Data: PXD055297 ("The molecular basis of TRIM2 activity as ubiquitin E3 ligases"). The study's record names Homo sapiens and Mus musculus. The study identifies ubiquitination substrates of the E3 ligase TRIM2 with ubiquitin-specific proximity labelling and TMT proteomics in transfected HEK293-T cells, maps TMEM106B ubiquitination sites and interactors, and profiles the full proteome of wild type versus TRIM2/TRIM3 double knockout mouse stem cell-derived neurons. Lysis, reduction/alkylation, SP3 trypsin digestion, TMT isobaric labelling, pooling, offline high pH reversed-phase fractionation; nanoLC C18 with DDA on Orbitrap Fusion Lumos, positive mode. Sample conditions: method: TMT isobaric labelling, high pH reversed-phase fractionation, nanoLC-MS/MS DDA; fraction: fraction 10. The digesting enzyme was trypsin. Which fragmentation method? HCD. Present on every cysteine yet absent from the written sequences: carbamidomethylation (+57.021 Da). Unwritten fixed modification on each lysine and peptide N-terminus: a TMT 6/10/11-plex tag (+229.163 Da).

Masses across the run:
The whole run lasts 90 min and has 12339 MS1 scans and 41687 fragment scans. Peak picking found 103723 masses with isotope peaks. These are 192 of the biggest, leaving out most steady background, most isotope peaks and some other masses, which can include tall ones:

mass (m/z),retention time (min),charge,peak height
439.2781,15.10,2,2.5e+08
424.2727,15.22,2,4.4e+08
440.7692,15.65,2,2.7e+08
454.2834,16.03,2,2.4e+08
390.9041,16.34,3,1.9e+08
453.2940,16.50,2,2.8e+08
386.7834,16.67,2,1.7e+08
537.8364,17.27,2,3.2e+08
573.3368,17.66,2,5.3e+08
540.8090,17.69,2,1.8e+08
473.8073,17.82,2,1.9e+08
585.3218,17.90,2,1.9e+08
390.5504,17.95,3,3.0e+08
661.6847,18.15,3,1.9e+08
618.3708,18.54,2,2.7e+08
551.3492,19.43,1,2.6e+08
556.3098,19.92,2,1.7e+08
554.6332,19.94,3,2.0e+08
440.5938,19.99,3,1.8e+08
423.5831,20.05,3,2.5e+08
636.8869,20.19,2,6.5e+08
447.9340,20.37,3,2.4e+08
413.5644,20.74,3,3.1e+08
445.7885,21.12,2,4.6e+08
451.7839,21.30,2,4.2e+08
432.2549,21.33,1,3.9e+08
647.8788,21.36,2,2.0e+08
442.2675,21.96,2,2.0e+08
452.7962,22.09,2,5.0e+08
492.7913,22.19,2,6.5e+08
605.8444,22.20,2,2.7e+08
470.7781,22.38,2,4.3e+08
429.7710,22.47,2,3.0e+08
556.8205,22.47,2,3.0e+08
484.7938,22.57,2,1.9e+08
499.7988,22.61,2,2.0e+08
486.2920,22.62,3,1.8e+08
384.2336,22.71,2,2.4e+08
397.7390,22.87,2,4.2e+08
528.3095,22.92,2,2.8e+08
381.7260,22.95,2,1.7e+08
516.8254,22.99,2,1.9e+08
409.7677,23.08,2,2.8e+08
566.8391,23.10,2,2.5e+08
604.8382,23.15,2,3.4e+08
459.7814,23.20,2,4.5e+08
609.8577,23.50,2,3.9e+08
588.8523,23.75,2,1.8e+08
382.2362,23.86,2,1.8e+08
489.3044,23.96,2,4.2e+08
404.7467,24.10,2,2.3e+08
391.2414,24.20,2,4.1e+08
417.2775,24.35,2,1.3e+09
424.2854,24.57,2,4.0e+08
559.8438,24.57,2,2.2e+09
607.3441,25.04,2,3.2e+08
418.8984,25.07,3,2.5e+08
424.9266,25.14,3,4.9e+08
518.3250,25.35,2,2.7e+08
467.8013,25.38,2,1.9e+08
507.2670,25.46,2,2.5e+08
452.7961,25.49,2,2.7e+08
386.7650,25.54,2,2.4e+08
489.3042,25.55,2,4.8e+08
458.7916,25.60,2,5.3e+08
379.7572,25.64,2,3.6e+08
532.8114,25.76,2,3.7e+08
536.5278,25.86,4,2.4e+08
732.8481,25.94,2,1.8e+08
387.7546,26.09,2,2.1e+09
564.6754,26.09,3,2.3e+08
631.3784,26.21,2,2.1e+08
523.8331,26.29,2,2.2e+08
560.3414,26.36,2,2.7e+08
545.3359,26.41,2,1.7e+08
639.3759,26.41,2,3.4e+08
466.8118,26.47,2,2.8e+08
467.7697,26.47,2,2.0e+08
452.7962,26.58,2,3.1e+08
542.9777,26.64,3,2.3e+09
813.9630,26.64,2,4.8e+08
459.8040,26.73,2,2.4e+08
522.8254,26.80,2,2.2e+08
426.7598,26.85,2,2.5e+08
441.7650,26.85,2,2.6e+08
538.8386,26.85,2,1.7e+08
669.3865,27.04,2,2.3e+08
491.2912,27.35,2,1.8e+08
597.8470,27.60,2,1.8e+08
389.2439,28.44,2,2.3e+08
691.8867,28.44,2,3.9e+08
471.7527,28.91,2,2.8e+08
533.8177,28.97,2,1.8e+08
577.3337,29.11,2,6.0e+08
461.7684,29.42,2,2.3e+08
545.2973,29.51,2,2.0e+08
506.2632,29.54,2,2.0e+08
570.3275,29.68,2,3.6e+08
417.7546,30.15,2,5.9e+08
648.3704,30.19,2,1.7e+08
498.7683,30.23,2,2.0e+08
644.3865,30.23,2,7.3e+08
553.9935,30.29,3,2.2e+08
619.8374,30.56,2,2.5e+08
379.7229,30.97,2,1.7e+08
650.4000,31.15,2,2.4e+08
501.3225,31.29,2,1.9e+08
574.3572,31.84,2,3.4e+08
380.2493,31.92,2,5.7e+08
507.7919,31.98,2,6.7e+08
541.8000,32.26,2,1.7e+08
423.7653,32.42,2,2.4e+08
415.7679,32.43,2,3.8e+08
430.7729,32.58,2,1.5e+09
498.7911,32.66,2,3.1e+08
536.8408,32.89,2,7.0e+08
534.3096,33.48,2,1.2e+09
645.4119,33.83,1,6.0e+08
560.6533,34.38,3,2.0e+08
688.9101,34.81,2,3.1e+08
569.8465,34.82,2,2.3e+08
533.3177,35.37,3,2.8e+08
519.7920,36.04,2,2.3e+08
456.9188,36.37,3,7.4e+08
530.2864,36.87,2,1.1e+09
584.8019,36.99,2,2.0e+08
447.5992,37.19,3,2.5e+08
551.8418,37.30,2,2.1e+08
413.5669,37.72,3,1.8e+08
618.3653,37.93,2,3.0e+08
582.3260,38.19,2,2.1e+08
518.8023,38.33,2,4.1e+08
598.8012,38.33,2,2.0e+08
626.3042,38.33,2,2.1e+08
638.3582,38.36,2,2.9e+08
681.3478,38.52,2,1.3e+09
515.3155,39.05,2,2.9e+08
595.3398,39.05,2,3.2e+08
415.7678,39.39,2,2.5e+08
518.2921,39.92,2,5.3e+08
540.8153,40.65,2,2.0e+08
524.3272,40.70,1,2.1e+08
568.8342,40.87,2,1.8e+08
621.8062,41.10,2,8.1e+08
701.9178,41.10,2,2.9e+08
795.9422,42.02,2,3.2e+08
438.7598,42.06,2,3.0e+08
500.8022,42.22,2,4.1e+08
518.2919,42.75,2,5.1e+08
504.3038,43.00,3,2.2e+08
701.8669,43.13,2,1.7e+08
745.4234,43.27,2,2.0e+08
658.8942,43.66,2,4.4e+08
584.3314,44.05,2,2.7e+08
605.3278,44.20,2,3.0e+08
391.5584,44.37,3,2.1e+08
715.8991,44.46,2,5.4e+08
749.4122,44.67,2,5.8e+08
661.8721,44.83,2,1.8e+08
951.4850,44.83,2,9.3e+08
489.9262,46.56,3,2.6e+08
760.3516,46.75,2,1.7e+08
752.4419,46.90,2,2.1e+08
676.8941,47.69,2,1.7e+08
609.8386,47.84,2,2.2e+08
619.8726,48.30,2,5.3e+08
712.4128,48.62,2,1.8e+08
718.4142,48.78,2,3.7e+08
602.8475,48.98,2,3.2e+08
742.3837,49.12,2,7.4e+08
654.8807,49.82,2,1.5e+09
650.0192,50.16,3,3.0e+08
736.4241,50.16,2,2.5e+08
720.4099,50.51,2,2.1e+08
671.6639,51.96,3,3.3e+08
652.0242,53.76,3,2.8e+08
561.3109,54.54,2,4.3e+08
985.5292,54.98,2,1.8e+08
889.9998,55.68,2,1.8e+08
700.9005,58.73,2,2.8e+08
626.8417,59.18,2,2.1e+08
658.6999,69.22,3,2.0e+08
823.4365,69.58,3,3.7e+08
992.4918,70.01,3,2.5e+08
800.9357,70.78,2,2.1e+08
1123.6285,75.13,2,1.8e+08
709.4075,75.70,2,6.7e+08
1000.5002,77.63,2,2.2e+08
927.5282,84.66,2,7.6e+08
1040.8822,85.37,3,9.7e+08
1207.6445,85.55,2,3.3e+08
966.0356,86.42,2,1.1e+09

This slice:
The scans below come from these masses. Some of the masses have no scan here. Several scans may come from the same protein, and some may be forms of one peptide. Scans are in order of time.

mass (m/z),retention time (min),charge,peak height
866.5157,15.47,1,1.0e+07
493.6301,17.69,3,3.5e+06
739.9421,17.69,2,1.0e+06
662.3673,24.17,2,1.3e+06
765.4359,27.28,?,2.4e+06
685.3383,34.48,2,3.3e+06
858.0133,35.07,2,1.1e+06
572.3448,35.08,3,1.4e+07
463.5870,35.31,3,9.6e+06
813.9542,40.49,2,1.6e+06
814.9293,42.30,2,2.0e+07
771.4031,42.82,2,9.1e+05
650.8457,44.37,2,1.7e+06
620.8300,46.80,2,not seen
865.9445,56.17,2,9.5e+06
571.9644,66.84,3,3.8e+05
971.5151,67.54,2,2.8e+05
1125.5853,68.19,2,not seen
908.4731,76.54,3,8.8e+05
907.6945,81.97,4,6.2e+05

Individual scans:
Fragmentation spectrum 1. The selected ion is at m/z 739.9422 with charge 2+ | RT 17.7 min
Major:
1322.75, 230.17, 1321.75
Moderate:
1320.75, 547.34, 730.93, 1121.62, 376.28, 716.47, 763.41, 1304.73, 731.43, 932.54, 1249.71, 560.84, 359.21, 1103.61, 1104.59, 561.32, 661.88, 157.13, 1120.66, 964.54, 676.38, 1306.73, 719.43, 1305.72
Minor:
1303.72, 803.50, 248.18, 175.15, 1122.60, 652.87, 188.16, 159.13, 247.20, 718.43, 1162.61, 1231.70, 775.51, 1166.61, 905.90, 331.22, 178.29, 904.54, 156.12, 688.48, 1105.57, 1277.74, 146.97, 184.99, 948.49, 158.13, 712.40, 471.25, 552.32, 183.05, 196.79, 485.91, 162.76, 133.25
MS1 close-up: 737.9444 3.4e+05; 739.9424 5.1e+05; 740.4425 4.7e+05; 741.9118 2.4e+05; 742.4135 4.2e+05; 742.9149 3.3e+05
Interpreted peaks:
  376.28 y1+
  547.34 y3+
  676.38 y4+
  763.41 y5+
  1120.66 y6+
  560.84 y6++
  359.21 b1+
  716.47 b2+
  803.50 b3+
  932.54 b4+
  1103.61 b6+
  552.32 b6++
  331.22 a1+
  688.48 a2+
  775.51 a3+
  730.93 parent-H2O++
  731.43 parent-NH3++
  230.17 cleaved tag
Assignment: EKSEGNK
Assignment confidence: 90%
Source protein: Chromobox protein homolog 5 (Cbx5, Q61686)

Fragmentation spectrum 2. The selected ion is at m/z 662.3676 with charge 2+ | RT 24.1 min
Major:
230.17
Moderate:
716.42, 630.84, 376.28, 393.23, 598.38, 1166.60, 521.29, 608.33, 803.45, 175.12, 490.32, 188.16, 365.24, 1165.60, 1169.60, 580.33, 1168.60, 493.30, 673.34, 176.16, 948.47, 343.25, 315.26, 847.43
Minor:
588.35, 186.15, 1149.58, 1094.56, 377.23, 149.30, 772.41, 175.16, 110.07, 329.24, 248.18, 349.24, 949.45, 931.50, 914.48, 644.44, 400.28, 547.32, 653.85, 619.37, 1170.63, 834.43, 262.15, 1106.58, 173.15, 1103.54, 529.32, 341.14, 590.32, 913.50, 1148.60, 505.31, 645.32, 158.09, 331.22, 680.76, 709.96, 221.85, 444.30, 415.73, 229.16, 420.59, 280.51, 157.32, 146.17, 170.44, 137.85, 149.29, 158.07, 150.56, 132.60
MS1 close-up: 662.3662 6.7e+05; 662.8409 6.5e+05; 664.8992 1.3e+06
Interpreted peaks:
  376.28 y1+
  490.32 y2+
  619.37 y3+
  716.42 y4+
  803.45 y5+
  931.50 y6+
  393.23 b1+
  521.29 b2+
  608.33 b3+
  834.43 b5+
  948.47 b6+
  913.50 y6-H2O+
  914.48 y6-NH3+
  590.32 b3-H2O+
  365.24 a1+
  493.30 a2+
  580.33 a3+
  653.85 parent-NH3++
  341.14 internal PEN
  230.17 cleaved tag
Assignment: YQSPENK
Assignment confidence: 99%
Source protein: Myelin transcription factor 1-like protein (Myt1l, P97500)

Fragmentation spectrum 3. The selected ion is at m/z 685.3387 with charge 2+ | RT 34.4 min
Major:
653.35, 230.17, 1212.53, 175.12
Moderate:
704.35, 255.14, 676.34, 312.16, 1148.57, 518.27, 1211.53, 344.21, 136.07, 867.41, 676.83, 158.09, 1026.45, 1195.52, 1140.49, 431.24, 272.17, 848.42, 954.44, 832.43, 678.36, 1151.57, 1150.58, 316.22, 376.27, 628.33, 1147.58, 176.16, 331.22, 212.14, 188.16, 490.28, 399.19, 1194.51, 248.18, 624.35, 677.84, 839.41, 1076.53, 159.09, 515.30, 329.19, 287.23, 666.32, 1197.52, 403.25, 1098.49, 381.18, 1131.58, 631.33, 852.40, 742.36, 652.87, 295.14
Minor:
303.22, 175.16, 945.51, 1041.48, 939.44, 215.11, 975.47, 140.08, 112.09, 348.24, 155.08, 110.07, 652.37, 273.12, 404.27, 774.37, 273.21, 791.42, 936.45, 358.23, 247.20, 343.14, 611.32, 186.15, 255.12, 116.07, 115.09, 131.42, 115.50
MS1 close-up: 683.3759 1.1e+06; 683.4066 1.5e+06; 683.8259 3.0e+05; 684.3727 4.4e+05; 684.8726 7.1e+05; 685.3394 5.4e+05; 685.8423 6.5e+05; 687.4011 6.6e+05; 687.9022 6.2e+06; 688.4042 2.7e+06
Interpreted peaks:
  175.12 y1+
  272.17 y2+
  329.19 y3+
  666.32 y6+
  852.40 y7+
  939.44 y8+
  1026.45 y9+
  344.21 b1+
  431.24 b2+
  518.27 b3+
  704.35 b4+
  867.41 b5+
  954.44 b6+
  1041.48 b7+
  1098.49 b8+
  158.09 y1-NH3+
  255.14 y2-NH3+
  312.16 y3-NH3+
  399.19 y4-NH3+
  936.45 b6-H2O+
  316.22 a1+
  403.25 a2+
  490.28 a3+
  676.83 parent-NH3++
  112.09 imm(R-NH3)
  136.07 imm(Y)
  159.09 imm(W)
  230.17 cleaved tag
Assignment: NSSWYSSGPR
Assignment confidence: 99%
Source protein: Spermatogenesis-associated serine-rich protein 2 (Spats2, Q8K1N4)

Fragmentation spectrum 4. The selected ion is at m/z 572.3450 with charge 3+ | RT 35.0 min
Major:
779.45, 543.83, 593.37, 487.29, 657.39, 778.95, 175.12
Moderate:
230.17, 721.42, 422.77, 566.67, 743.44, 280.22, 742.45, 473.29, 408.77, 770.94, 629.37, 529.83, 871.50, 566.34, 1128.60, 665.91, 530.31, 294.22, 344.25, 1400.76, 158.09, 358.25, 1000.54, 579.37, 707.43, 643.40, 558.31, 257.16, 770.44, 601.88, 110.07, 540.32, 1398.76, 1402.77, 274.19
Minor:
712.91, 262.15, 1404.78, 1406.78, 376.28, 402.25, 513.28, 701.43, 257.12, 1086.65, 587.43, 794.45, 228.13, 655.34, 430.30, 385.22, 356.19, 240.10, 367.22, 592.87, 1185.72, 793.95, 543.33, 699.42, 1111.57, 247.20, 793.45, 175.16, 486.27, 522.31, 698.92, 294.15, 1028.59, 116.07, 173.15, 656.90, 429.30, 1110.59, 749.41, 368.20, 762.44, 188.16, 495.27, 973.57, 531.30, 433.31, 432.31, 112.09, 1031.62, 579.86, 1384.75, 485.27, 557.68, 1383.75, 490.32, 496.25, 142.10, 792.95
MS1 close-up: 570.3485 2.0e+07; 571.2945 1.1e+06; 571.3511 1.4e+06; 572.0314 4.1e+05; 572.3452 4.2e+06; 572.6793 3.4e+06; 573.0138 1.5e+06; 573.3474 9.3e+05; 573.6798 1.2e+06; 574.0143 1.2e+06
Interpreted peaks:
  175.12 y1+
  274.19 y2+
  402.25 y3+
  530.31 y4+
  629.37 y5+
  742.45 y6+
  871.50 y7+
  1000.54 y8+
  1128.60 y9+
  587.43 b1+
  294.22 b1++
  358.25 b2++
  422.77 b3++
  973.57 b4+
  487.29 b4++
  1086.65 b5+
  543.83 b5++
  1185.72 b6+
  593.37 b6++
  657.39 b7++
  721.42 b8++
  158.09 y1-NH3+
  257.16 y2-NH3+
  385.22 y3-NH3+
  513.28 y4-NH3+
  1110.59 y9-H2O+
  1111.57 y9-NH3+
  712.91 b8-NH3++
  762.44 b9-NH3++
  566.34 parent-H2O+++
  566.67 parent-NH3+++
  228.13 internal VQ
  257.12 internal QQ
  356.19 internal VQQ
  112.09 imm(R-NH3)
  230.17 cleaved tag
Assignment: KQEELVQQVR
Assignment confidence: 99%
Source protein: Methyl-CpG-binding domain protein 3 (Mbd3, Q9Z2D8)

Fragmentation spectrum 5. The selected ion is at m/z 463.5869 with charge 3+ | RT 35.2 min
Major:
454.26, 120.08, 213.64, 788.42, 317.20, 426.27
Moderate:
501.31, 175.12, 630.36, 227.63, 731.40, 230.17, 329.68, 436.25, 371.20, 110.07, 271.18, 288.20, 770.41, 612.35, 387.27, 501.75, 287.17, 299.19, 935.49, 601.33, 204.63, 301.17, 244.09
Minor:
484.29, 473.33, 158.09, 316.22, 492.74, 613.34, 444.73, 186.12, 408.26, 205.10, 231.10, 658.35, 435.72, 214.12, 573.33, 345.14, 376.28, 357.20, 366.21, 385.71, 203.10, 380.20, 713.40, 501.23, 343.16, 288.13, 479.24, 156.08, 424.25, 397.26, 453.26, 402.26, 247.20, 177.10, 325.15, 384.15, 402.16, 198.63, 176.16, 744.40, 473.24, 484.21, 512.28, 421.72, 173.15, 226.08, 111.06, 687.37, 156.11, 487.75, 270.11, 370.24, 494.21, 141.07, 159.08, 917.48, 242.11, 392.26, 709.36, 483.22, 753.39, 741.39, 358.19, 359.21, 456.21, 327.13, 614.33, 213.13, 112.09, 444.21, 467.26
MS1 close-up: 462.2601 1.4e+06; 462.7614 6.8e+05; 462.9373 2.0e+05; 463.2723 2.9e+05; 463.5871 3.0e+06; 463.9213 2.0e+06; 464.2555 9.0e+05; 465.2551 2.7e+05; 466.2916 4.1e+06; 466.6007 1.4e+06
Interpreted peaks:
  175.12 y1+
  288.20 y2+
  387.27 y3+
  501.31 y4+
  630.36 y5+
  731.40 y6+
  366.21 y6++
  788.42 y7+
  935.49 y8+
  358.19 y9+++
  317.20 b1+
  454.26 b2+
  227.63 b2++
  601.33 b3+
  301.17 b3++
  658.35 b4+
  329.68 b4++
  380.20 b5++
  444.73 b6++
  501.75 b7++
  158.09 y1-NH3+
  271.18 y2-NH3+
  370.24 y3-NH3+
  484.29 y4-NH3+
  612.35 y5-H2O+
  713.40 y6-H2O+
  357.20 y6-H2O++
  770.41 y7-H2O+
  385.71 y7-H2O++
  917.48 y8-H2O+
  436.25 b2-H2O+
  741.39 b5-H2O+
  371.20 b5-H2O++
  435.72 b6-H2O++
  492.74 b7-H2O++
  426.27 a2+
  573.33 a3+
  141.07 internal GT-H2O
  159.08 internal GT
  177.10 internal FG-CO
  186.12 internal NV-CO
  203.10 internal TE-CO
  205.10 internal FG
  214.12 internal NV
  226.08 internal EN-H2O
  231.10 internal TE
  244.09 internal EN
  325.15 internal ENV-H2O
  327.13 internal TEN-H2O
  343.16 internal ENV
  345.14 internal TEN
  402.16 internal GTEN
  444.21 internal TENV
  110.07 imm(H)
  112.09 imm(R-NH3)
  120.08 imm(F)
  230.17 cleaved tag
Assignment: SHFGTENVLR
Assignment confidence: 99%
Source protein: Extended synaptotagmin-1 (Esyt1, Q3U7R1)

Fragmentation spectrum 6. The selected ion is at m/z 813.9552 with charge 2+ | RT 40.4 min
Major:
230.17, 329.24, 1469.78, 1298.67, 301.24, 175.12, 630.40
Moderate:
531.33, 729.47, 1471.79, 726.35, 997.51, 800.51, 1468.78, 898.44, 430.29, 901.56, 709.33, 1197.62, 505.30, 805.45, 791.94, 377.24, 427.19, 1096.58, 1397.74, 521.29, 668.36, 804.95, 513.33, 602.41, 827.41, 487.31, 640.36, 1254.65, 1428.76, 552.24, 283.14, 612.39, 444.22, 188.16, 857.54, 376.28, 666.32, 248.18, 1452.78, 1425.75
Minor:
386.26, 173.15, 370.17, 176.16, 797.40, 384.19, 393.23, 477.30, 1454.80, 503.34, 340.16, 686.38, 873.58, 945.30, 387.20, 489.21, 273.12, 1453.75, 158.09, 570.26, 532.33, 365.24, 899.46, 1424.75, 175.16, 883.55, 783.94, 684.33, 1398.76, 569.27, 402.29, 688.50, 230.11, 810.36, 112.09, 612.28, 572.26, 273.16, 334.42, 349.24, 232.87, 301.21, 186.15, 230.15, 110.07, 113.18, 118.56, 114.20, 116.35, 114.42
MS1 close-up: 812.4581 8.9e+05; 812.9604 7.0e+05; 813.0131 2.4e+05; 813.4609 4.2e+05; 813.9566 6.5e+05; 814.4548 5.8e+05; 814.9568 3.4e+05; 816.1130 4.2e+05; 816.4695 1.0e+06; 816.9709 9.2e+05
Interpreted peaks:
  175.12 y1+
  387.20 y3+
  444.22 y4+
  726.35 y7+
  827.41 y8+
  898.44 y9+
  997.51 y10+
  1096.58 y11+
  1197.62 y12+
  1298.67 y13+
  329.24 b1+
  430.29 b2+
  531.33 b3+
  630.40 b4+
  729.47 b5+
  800.51 b6+
  901.56 b7+
  1452.78 b13+
  158.09 y1-NH3+
  273.12 y2-NH3+
  370.17 y3-NH3+
  427.19 y4-NH3+
  709.33 y7-NH3+
  513.33 b3-H2O+
  612.39 b4-H2O+
  883.55 b7-H2O+
  301.24 a1+
  402.29 a2+
  503.34 a3+
  602.41 a4+
  804.95 parent-H2O++
  805.45 parent-NH3++
  283.14 internal PGQ
  340.16 internal PGQG
  384.19 internal TPGQ
  552.24 internal PGQGPD
  112.09 imm(R-NH3)
  230.17 cleaved tag
Assignment: VTTVVATPGQGPDR
Assignment confidence: 99%
Source protein: Glycogen synthase kinase-3 beta (Gsk3b, Q9WV60)

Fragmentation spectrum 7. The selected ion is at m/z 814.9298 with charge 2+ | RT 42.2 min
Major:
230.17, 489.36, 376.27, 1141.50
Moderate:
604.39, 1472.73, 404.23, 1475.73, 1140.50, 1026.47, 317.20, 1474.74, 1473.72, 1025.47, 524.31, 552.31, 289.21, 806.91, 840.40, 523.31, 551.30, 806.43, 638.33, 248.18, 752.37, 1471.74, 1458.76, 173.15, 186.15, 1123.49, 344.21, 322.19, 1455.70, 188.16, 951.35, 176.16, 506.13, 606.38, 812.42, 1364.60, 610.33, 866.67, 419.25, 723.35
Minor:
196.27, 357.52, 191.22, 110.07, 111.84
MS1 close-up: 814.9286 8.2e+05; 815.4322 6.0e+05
Interpreted peaks:
  376.27 y1+
  489.36 y2+
  604.39 y3+
  317.20 b1+
  404.23 b2+
  551.30 b3+
  638.33 b4+
  752.37 b5+
  1025.47 b8+
  1140.50 b9+
  289.21 a1+
  523.31 a3+
  806.43 parent-NH3++
  230.17 cleaved tag
Assignment: SSFSNSADDIK
Assignment confidence: 99%
Source protein: Chromobox protein homolog 5 (Cbx5, Q61686)

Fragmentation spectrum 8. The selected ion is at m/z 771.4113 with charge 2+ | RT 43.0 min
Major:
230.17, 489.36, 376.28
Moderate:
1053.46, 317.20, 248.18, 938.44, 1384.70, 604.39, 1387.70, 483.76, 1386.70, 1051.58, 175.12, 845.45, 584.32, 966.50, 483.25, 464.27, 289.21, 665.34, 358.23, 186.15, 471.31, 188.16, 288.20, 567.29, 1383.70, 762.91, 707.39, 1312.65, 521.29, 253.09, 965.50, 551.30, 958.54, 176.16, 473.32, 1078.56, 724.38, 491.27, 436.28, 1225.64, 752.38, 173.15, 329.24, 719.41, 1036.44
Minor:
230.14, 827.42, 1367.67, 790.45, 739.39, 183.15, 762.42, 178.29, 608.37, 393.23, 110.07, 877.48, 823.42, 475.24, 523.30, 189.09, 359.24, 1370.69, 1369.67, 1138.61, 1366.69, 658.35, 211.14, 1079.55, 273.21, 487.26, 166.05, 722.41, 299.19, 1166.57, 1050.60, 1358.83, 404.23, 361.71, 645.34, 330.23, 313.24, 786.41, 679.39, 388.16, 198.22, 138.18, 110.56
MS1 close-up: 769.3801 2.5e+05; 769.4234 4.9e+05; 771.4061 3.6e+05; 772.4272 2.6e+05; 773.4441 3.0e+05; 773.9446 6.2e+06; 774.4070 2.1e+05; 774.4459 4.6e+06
Compared with scan 7, the neutral mass is about 87.04 Da lighter. Recurring here: that scan's b1+, y1+, y2+ and y3+. Shifted by that mass: that scan's b3+ to 464.27 (b2+ here), b4+ to 551.30 (b3+ here), b5+ to 665.34 (b4+ here), b8+ to 938.44 (b7+ here), b9+ to 1053.46 (b8+ here).
Interpreted peaks:
  376.28 y1+
  489.36 y2+
  604.39 y3+
  719.41 y4+
  790.45 y5+
  877.48 y6+
  1078.56 y8+
  317.20 b1+
  464.27 b2+
  551.30 b3+
  665.34 b4+
  752.38 b5+
  938.44 b7+
  1053.46 b8+
  487.26 y7-H2O++
  1036.44 b8-NH3+
  289.21 a1+
  436.28 a2+
  724.38 a5+
  230.17 cleaved tag
Assignment: SFSNSADDIK
Assignment confidence: 99%
Source protein: Chromobox protein homolog 5 (Cbx5, Q61686)

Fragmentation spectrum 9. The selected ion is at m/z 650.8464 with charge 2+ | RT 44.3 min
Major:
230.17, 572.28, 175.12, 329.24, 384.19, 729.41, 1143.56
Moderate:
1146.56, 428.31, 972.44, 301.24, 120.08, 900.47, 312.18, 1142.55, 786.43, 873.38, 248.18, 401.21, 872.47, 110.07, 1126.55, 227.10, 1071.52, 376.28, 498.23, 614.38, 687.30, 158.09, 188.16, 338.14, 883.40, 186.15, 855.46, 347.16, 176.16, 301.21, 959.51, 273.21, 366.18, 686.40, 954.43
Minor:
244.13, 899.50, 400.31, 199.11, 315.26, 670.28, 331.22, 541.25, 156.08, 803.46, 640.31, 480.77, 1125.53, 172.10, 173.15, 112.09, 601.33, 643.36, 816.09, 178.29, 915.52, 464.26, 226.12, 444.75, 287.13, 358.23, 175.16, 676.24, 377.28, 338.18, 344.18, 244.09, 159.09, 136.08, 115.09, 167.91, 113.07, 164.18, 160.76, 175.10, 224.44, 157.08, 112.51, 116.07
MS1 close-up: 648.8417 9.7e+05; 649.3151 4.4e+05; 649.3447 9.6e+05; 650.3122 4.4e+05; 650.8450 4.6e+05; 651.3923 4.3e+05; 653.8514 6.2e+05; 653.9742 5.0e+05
Interpreted peaks:
  175.12 y1+
  401.21 y3+
  572.28 y5+
  687.30 y6+
  873.38 y7+
  972.44 y8+
  329.24 b1+
  428.31 b2+
  614.38 b3+
  729.41 b4+
  786.43 b5+
  900.47 b6+
  158.09 y1-NH3+
  287.13 y2-NH3+
  384.19 y3-NH3+
  498.23 y4-NH3+
  670.28 y6-NH3+
  954.43 y8-H2O+
  301.24 a1+
  400.31 a2+
  872.47 a6+
  199.11 internal PE-CO
  227.10 internal PE
  112.09 imm(R-NH3)
  159.09 imm(W)
  230.17 cleaved tag
Assignment: VVWDGNPER
Assignment confidence: 99%
Source protein: Myelin protein zero-like protein 2 (Mpzl2, O70255)

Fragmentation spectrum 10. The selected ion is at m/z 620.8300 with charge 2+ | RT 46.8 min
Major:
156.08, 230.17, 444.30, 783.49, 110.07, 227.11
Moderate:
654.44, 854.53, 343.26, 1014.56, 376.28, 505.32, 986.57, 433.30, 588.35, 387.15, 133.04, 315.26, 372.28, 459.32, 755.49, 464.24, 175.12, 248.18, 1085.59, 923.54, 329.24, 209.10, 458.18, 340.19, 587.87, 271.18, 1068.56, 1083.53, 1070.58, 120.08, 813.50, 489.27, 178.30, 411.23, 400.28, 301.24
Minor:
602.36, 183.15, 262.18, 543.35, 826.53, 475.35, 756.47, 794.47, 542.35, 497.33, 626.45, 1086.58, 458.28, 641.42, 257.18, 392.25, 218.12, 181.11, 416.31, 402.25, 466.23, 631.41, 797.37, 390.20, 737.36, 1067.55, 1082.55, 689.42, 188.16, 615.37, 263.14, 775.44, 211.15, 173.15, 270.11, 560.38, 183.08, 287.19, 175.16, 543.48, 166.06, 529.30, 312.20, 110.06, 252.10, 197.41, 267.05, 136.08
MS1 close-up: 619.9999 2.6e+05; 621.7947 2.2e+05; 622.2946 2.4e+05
Interpreted peaks:
  156.08 y1+
  227.11 y2+
  387.15 y3+
  458.18 y4+
  797.37 y7+
  343.26 b1+
  444.30 b2+
  654.44 b4+
  783.49 b5+
  854.53 b6+
  1014.56 b7+
  1085.59 b8+
  209.10 y2-H2O+
  315.26 a1+
  416.31 a2+
  626.45 a4+
  755.49 a5+
  826.53 a6+
  183.15 internal PL-CO
  211.15 internal PL
  340.19 internal PLE
  411.23 internal PLEA
  110.07 imm(H)
  133.04 imm(C(cam))
  230.17 cleaved tag
Assignment: LTPLEACAH
Assignment confidence: 99%
Source protein: Glycogen synthase kinase-3 beta (Gsk3b, Q9WV60)

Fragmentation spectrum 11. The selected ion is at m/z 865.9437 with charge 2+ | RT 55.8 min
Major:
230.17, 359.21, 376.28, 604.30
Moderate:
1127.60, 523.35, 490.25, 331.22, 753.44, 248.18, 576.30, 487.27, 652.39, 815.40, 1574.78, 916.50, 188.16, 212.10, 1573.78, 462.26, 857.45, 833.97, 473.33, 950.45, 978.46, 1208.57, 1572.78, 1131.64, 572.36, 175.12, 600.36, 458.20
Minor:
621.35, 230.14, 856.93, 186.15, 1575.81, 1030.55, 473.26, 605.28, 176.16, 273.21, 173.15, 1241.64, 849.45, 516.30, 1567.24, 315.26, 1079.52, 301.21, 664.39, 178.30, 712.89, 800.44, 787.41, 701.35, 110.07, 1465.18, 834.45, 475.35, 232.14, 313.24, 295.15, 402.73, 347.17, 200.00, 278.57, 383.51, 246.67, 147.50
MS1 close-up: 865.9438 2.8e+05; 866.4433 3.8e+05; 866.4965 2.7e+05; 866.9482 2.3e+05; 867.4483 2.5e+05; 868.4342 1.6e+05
Interpreted peaks:
  376.28 y1+
  523.35 y2+
  652.39 y3+
  753.44 y4+
  916.50 y5+
  1030.55 y6+
  1127.60 y7+
  1241.64 y8+
  359.21 b1+
  490.25 b2+
  604.30 b3+
  701.35 b4+
  815.40 b5+
  978.46 b6+
  1079.52 b7+
  331.22 a1+
  462.26 a2+
  576.30 a3+
  856.93 parent-H2O++
  212.10 internal NP
  230.17 cleaved tag
Assignment: EMNPNYTEFK
Assignment confidence: 99%
Source protein: Glycogen synthase kinase-3 beta (Gsk3b, Q9WV60) (or a close relative)

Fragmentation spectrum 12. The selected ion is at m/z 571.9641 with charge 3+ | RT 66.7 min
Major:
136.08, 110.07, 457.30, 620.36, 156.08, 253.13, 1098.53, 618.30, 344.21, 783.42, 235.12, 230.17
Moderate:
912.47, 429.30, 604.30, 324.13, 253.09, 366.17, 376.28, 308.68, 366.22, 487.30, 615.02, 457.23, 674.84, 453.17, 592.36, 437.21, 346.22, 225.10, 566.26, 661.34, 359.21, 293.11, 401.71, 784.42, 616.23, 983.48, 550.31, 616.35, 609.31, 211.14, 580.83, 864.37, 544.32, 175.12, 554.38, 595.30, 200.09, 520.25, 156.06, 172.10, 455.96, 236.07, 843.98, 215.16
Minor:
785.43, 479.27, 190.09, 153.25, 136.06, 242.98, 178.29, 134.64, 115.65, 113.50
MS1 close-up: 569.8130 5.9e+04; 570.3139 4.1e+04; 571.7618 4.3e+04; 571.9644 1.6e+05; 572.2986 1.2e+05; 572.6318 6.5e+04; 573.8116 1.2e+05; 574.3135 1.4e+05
Interpreted peaks:
  156.08 y1+
  253.13 y2+
  366.22 y3+
  616.35 y5+
  308.68 y5++
  401.71 y7++
  344.21 b1+
  457.30 b2+
  620.36 b3+
  783.42 b4+
  912.47 b5+
  1098.53 b7+
  618.30 b8++
  674.84 b9++
  235.12 y2-H2O+
  784.42 y7-H2O+
  457.23 y8-H2O++
  429.30 a2+
  592.36 a3+
  211.14 internal LP
  225.10 internal DH-CO
  253.09 internal DH
  293.11 internal YE
  324.13 internal ADH
  366.17 internal DHI
  437.21 internal ADHI
  453.17 internal EADH
  110.07 imm(H)
  136.08 imm(Y)
  230.17 cleaved tag
Assignment: NIYYEADHILPH
Assignment confidence: 99%
Source protein: Integrin alpha-9 (Itga9, B8JK39)

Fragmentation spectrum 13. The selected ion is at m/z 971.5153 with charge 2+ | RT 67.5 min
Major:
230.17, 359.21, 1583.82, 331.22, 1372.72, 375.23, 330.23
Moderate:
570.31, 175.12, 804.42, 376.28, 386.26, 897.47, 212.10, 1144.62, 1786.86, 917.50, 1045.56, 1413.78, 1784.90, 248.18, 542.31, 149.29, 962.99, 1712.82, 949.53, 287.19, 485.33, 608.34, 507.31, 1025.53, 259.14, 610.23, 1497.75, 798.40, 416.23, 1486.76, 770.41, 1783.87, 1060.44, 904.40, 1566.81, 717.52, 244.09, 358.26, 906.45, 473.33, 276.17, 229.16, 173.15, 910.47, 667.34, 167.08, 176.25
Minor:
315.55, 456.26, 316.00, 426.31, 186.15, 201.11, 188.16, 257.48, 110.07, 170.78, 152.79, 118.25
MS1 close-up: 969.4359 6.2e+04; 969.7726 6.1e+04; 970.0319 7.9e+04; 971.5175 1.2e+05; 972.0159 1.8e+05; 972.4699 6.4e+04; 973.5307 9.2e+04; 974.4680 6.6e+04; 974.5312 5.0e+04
Interpreted peaks:
  175.12 y1+
  276.17 y2+
  375.23 y3+
  804.42 y7+
  917.50 y8+
  1045.56 y9+
  1144.62 y10+
  1372.72 y12+
  1486.76 y13+
  1583.82 y14+
  359.21 b1+
  570.31 b3+
  798.40 b5+
  897.47 b6+
  1025.53 b7+
  259.14 y2-NH3+
  1566.81 y14-NH3+
  331.22 a1+
  542.31 a3+
  770.41 a5+
  962.99 parent-NH3++
  212.10 internal PN
  244.09 internal QD
  230.17 cleaved tag
Assignment: EPNPMVQLSVQDVTR
Assignment confidence: 99%
Source protein: Extended synaptotagmin-1 (Esyt1, Q3U7R1)

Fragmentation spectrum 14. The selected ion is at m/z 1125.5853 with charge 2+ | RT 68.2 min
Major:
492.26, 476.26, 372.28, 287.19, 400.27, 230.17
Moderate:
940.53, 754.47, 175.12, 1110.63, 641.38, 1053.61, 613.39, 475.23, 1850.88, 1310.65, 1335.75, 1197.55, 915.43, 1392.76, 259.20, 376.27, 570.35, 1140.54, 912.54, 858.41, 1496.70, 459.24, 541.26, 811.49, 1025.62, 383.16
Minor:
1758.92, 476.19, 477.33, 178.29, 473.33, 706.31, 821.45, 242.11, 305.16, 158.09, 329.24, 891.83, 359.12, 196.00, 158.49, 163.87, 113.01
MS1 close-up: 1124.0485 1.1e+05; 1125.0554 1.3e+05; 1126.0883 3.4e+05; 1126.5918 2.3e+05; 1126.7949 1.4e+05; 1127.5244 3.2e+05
Interpreted peaks:
  175.12 y1+
  492.26 y4+
  858.41 y8+
  915.43 y9+
  1140.54 y11+
  1197.55 y12+
  1310.65 y13+
  1496.70 y15+
  1850.88 y19+
  287.19 b1+
  400.27 b2+
  570.35 b4+
  641.38 b5+
  754.47 b6+
  811.49 b7+
  940.53 b8+
  1053.61 b9+
  1110.63 b10+
  1335.75 b12+
  1392.76 b13+
  1758.92 b17+
  158.09 y1-NH3+
  305.16 y2-NH3+
  475.23 y4-NH3+
  259.20 a1+
  372.28 a2+
  613.39 a5+
  912.54 a8+
  1025.62 a9+
  242.11 internal P[+15.9949]GA
  383.16 internal PGDP[+15.9949]
  541.26 internal P[+15.9949]GALGE
  230.17 cleaved tag
Assignment: GLP[+15.9949]GALGEIGPQGPPGDP[+15.9949]GFR
Assignment confidence: 70%
Source protein: Collagen alpha-2(IV) chain (Col4a2, P08122), if the peptide is right

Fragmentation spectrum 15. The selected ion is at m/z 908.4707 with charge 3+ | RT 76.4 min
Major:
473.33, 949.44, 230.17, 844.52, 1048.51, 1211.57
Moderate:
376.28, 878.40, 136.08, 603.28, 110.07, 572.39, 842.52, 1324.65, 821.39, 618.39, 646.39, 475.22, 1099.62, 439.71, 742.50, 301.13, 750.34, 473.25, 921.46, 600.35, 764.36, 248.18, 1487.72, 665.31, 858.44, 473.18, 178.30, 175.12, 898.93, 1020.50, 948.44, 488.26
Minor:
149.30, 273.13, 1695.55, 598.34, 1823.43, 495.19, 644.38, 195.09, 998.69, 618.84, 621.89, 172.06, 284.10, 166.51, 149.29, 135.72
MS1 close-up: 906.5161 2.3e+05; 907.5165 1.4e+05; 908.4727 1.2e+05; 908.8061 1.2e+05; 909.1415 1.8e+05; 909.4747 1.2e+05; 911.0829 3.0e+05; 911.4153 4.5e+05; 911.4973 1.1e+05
Interpreted peaks:
  376.28 y1+
  473.33 y2+
  572.39 y3+
  742.50 y5+
  1099.62 y9+
  618.84 y10++
  488.26 b2+
  603.28 b3+
  750.34 b4+
  821.39 b5+
  878.40 b6+
  949.44 b7+
  1048.51 b8+
  1211.57 b9+
  1324.65 b10+
  1487.72 b11+
  898.93 b14++
  195.09 internal HG
  273.13 internal YH-CO
  301.13 internal YH
  473.18 internal YHGD
  110.07 imm(H)
  136.08 imm(Y)
  230.17 cleaved tag
Assignment: EEDFAGAVYIYHGDANGIVPK
Assignment confidence: 99%
Source protein: Integrin alpha-9 (Itga9, B8JK39)

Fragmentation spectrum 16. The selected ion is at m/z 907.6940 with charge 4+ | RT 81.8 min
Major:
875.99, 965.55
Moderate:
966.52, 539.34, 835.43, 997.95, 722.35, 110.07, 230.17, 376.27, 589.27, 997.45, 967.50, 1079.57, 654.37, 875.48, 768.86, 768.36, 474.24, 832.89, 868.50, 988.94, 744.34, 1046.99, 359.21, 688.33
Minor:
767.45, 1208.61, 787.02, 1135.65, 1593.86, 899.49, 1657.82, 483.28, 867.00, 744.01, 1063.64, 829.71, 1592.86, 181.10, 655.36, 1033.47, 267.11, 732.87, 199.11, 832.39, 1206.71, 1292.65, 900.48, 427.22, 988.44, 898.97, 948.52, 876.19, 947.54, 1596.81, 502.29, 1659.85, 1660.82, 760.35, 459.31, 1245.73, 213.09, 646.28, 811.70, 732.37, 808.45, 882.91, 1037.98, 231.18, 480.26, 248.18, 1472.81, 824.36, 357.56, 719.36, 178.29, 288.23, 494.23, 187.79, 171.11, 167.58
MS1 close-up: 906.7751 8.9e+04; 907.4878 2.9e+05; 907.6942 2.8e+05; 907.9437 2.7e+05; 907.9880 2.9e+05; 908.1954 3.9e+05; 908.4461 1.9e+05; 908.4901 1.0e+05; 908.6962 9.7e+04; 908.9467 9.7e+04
Interpreted peaks:
  376.27 y1+
  539.34 y2+
  654.37 y3+
  767.45 y4+
  900.48 y14++
  359.21 b1+
  722.35 b4+
  835.43 b5+
  1079.57 b7+
  1208.61 b8+
  110.07 imm(H)
  230.17 cleaved tag
  231.18 cleaved tag isotope
Assignment: EFTDLMIEM[+15.9949]EDQTN[+0.9840]DVHEAGIPVLDYK
Assignment confidence: 45%
Also possible: EFTDLMIEM[+15.9949]EDQTNDVHEAGIPVLDYK via the M+1 peak (prob. 35%)
A deamidated peptide is hard to tell from a heavier isotope of the unmodified one.
Source protein: Plexin-B2 (PLXNB2, O15031, Homo sapiens), if the peptide is right

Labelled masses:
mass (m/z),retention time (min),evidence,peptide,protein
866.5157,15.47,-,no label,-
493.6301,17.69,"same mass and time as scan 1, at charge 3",EKSEGNK,Cbx5
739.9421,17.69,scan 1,EKSEGNK,Cbx5
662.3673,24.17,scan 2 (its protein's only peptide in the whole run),YQSPENK,Myt1l (rests on one peptide)
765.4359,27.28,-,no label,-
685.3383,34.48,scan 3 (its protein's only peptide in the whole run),NSSWYSSGPR,Spats2 (rests on one peptide)
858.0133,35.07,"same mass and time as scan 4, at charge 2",KQEELVQQVR,Mbd3
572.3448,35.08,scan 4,KQEELVQQVR,Mbd3
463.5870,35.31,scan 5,SHFGTENVLR,Esyt1
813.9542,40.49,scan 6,VTTVVATPGQGPDR,Gsk3b
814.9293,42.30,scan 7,SSFSNSADDIK,Cbx5
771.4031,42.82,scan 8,SFSNSADDIK,Cbx5
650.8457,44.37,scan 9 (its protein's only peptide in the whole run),VVWDGNPER,Mpzl2 (rests on one peptide)
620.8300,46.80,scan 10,LTPLEACAH,Gsk3b
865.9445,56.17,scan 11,EMNPNYTEFK,Gsk3b (or a close relative)
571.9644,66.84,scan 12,NIYYEADHILPH,Itga9
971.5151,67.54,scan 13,EPNPMVQLSVQDVTR,Esyt1
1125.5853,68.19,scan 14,GLP[+15.9949]GALGEIGPQGPPGDP[+15.9949]GFR (uncertain),"Col4a2, if the peptide is right"
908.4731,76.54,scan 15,EEDFAGAVYIYHGDANGIVPK,Itga9
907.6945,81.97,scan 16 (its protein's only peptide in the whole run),EFTDLMIEM[+15.9949]EDQTN[+0.9840]DVHEAGIPVLDYK (only a guess),"PLXNB2, if the peptide is right (rests on one peptide)"

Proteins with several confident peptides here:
- Scans 1, 7 and 8: 3 peptides of Chromobox protein homolog 5 (Cbx5, Q61686). These scans cover residues 83-89 and 92-102 of its 191 residues.
- Scans 5 and 13: 2 peptides of Extended synaptotagmin-1 (Esyt1, Q3U7R1). These scans cover residues 488-502 and 628-637 of its 1092 residues.
- Scans 6, 10 and 11: 3 peptides of Glycogen synthase kinase-3 beta (Gsk3b, Q9WV60). These scans cover residues 37-50, 283-292 and 329-337 of its 420 residues. 1 of the peptides could also come from a close relative.
- Scans 12 and 15: 2 peptides of Integrin alpha-9 (Itga9, B8JK39). These scans cover residues 149-160 and 390-410 of its 1036 residues.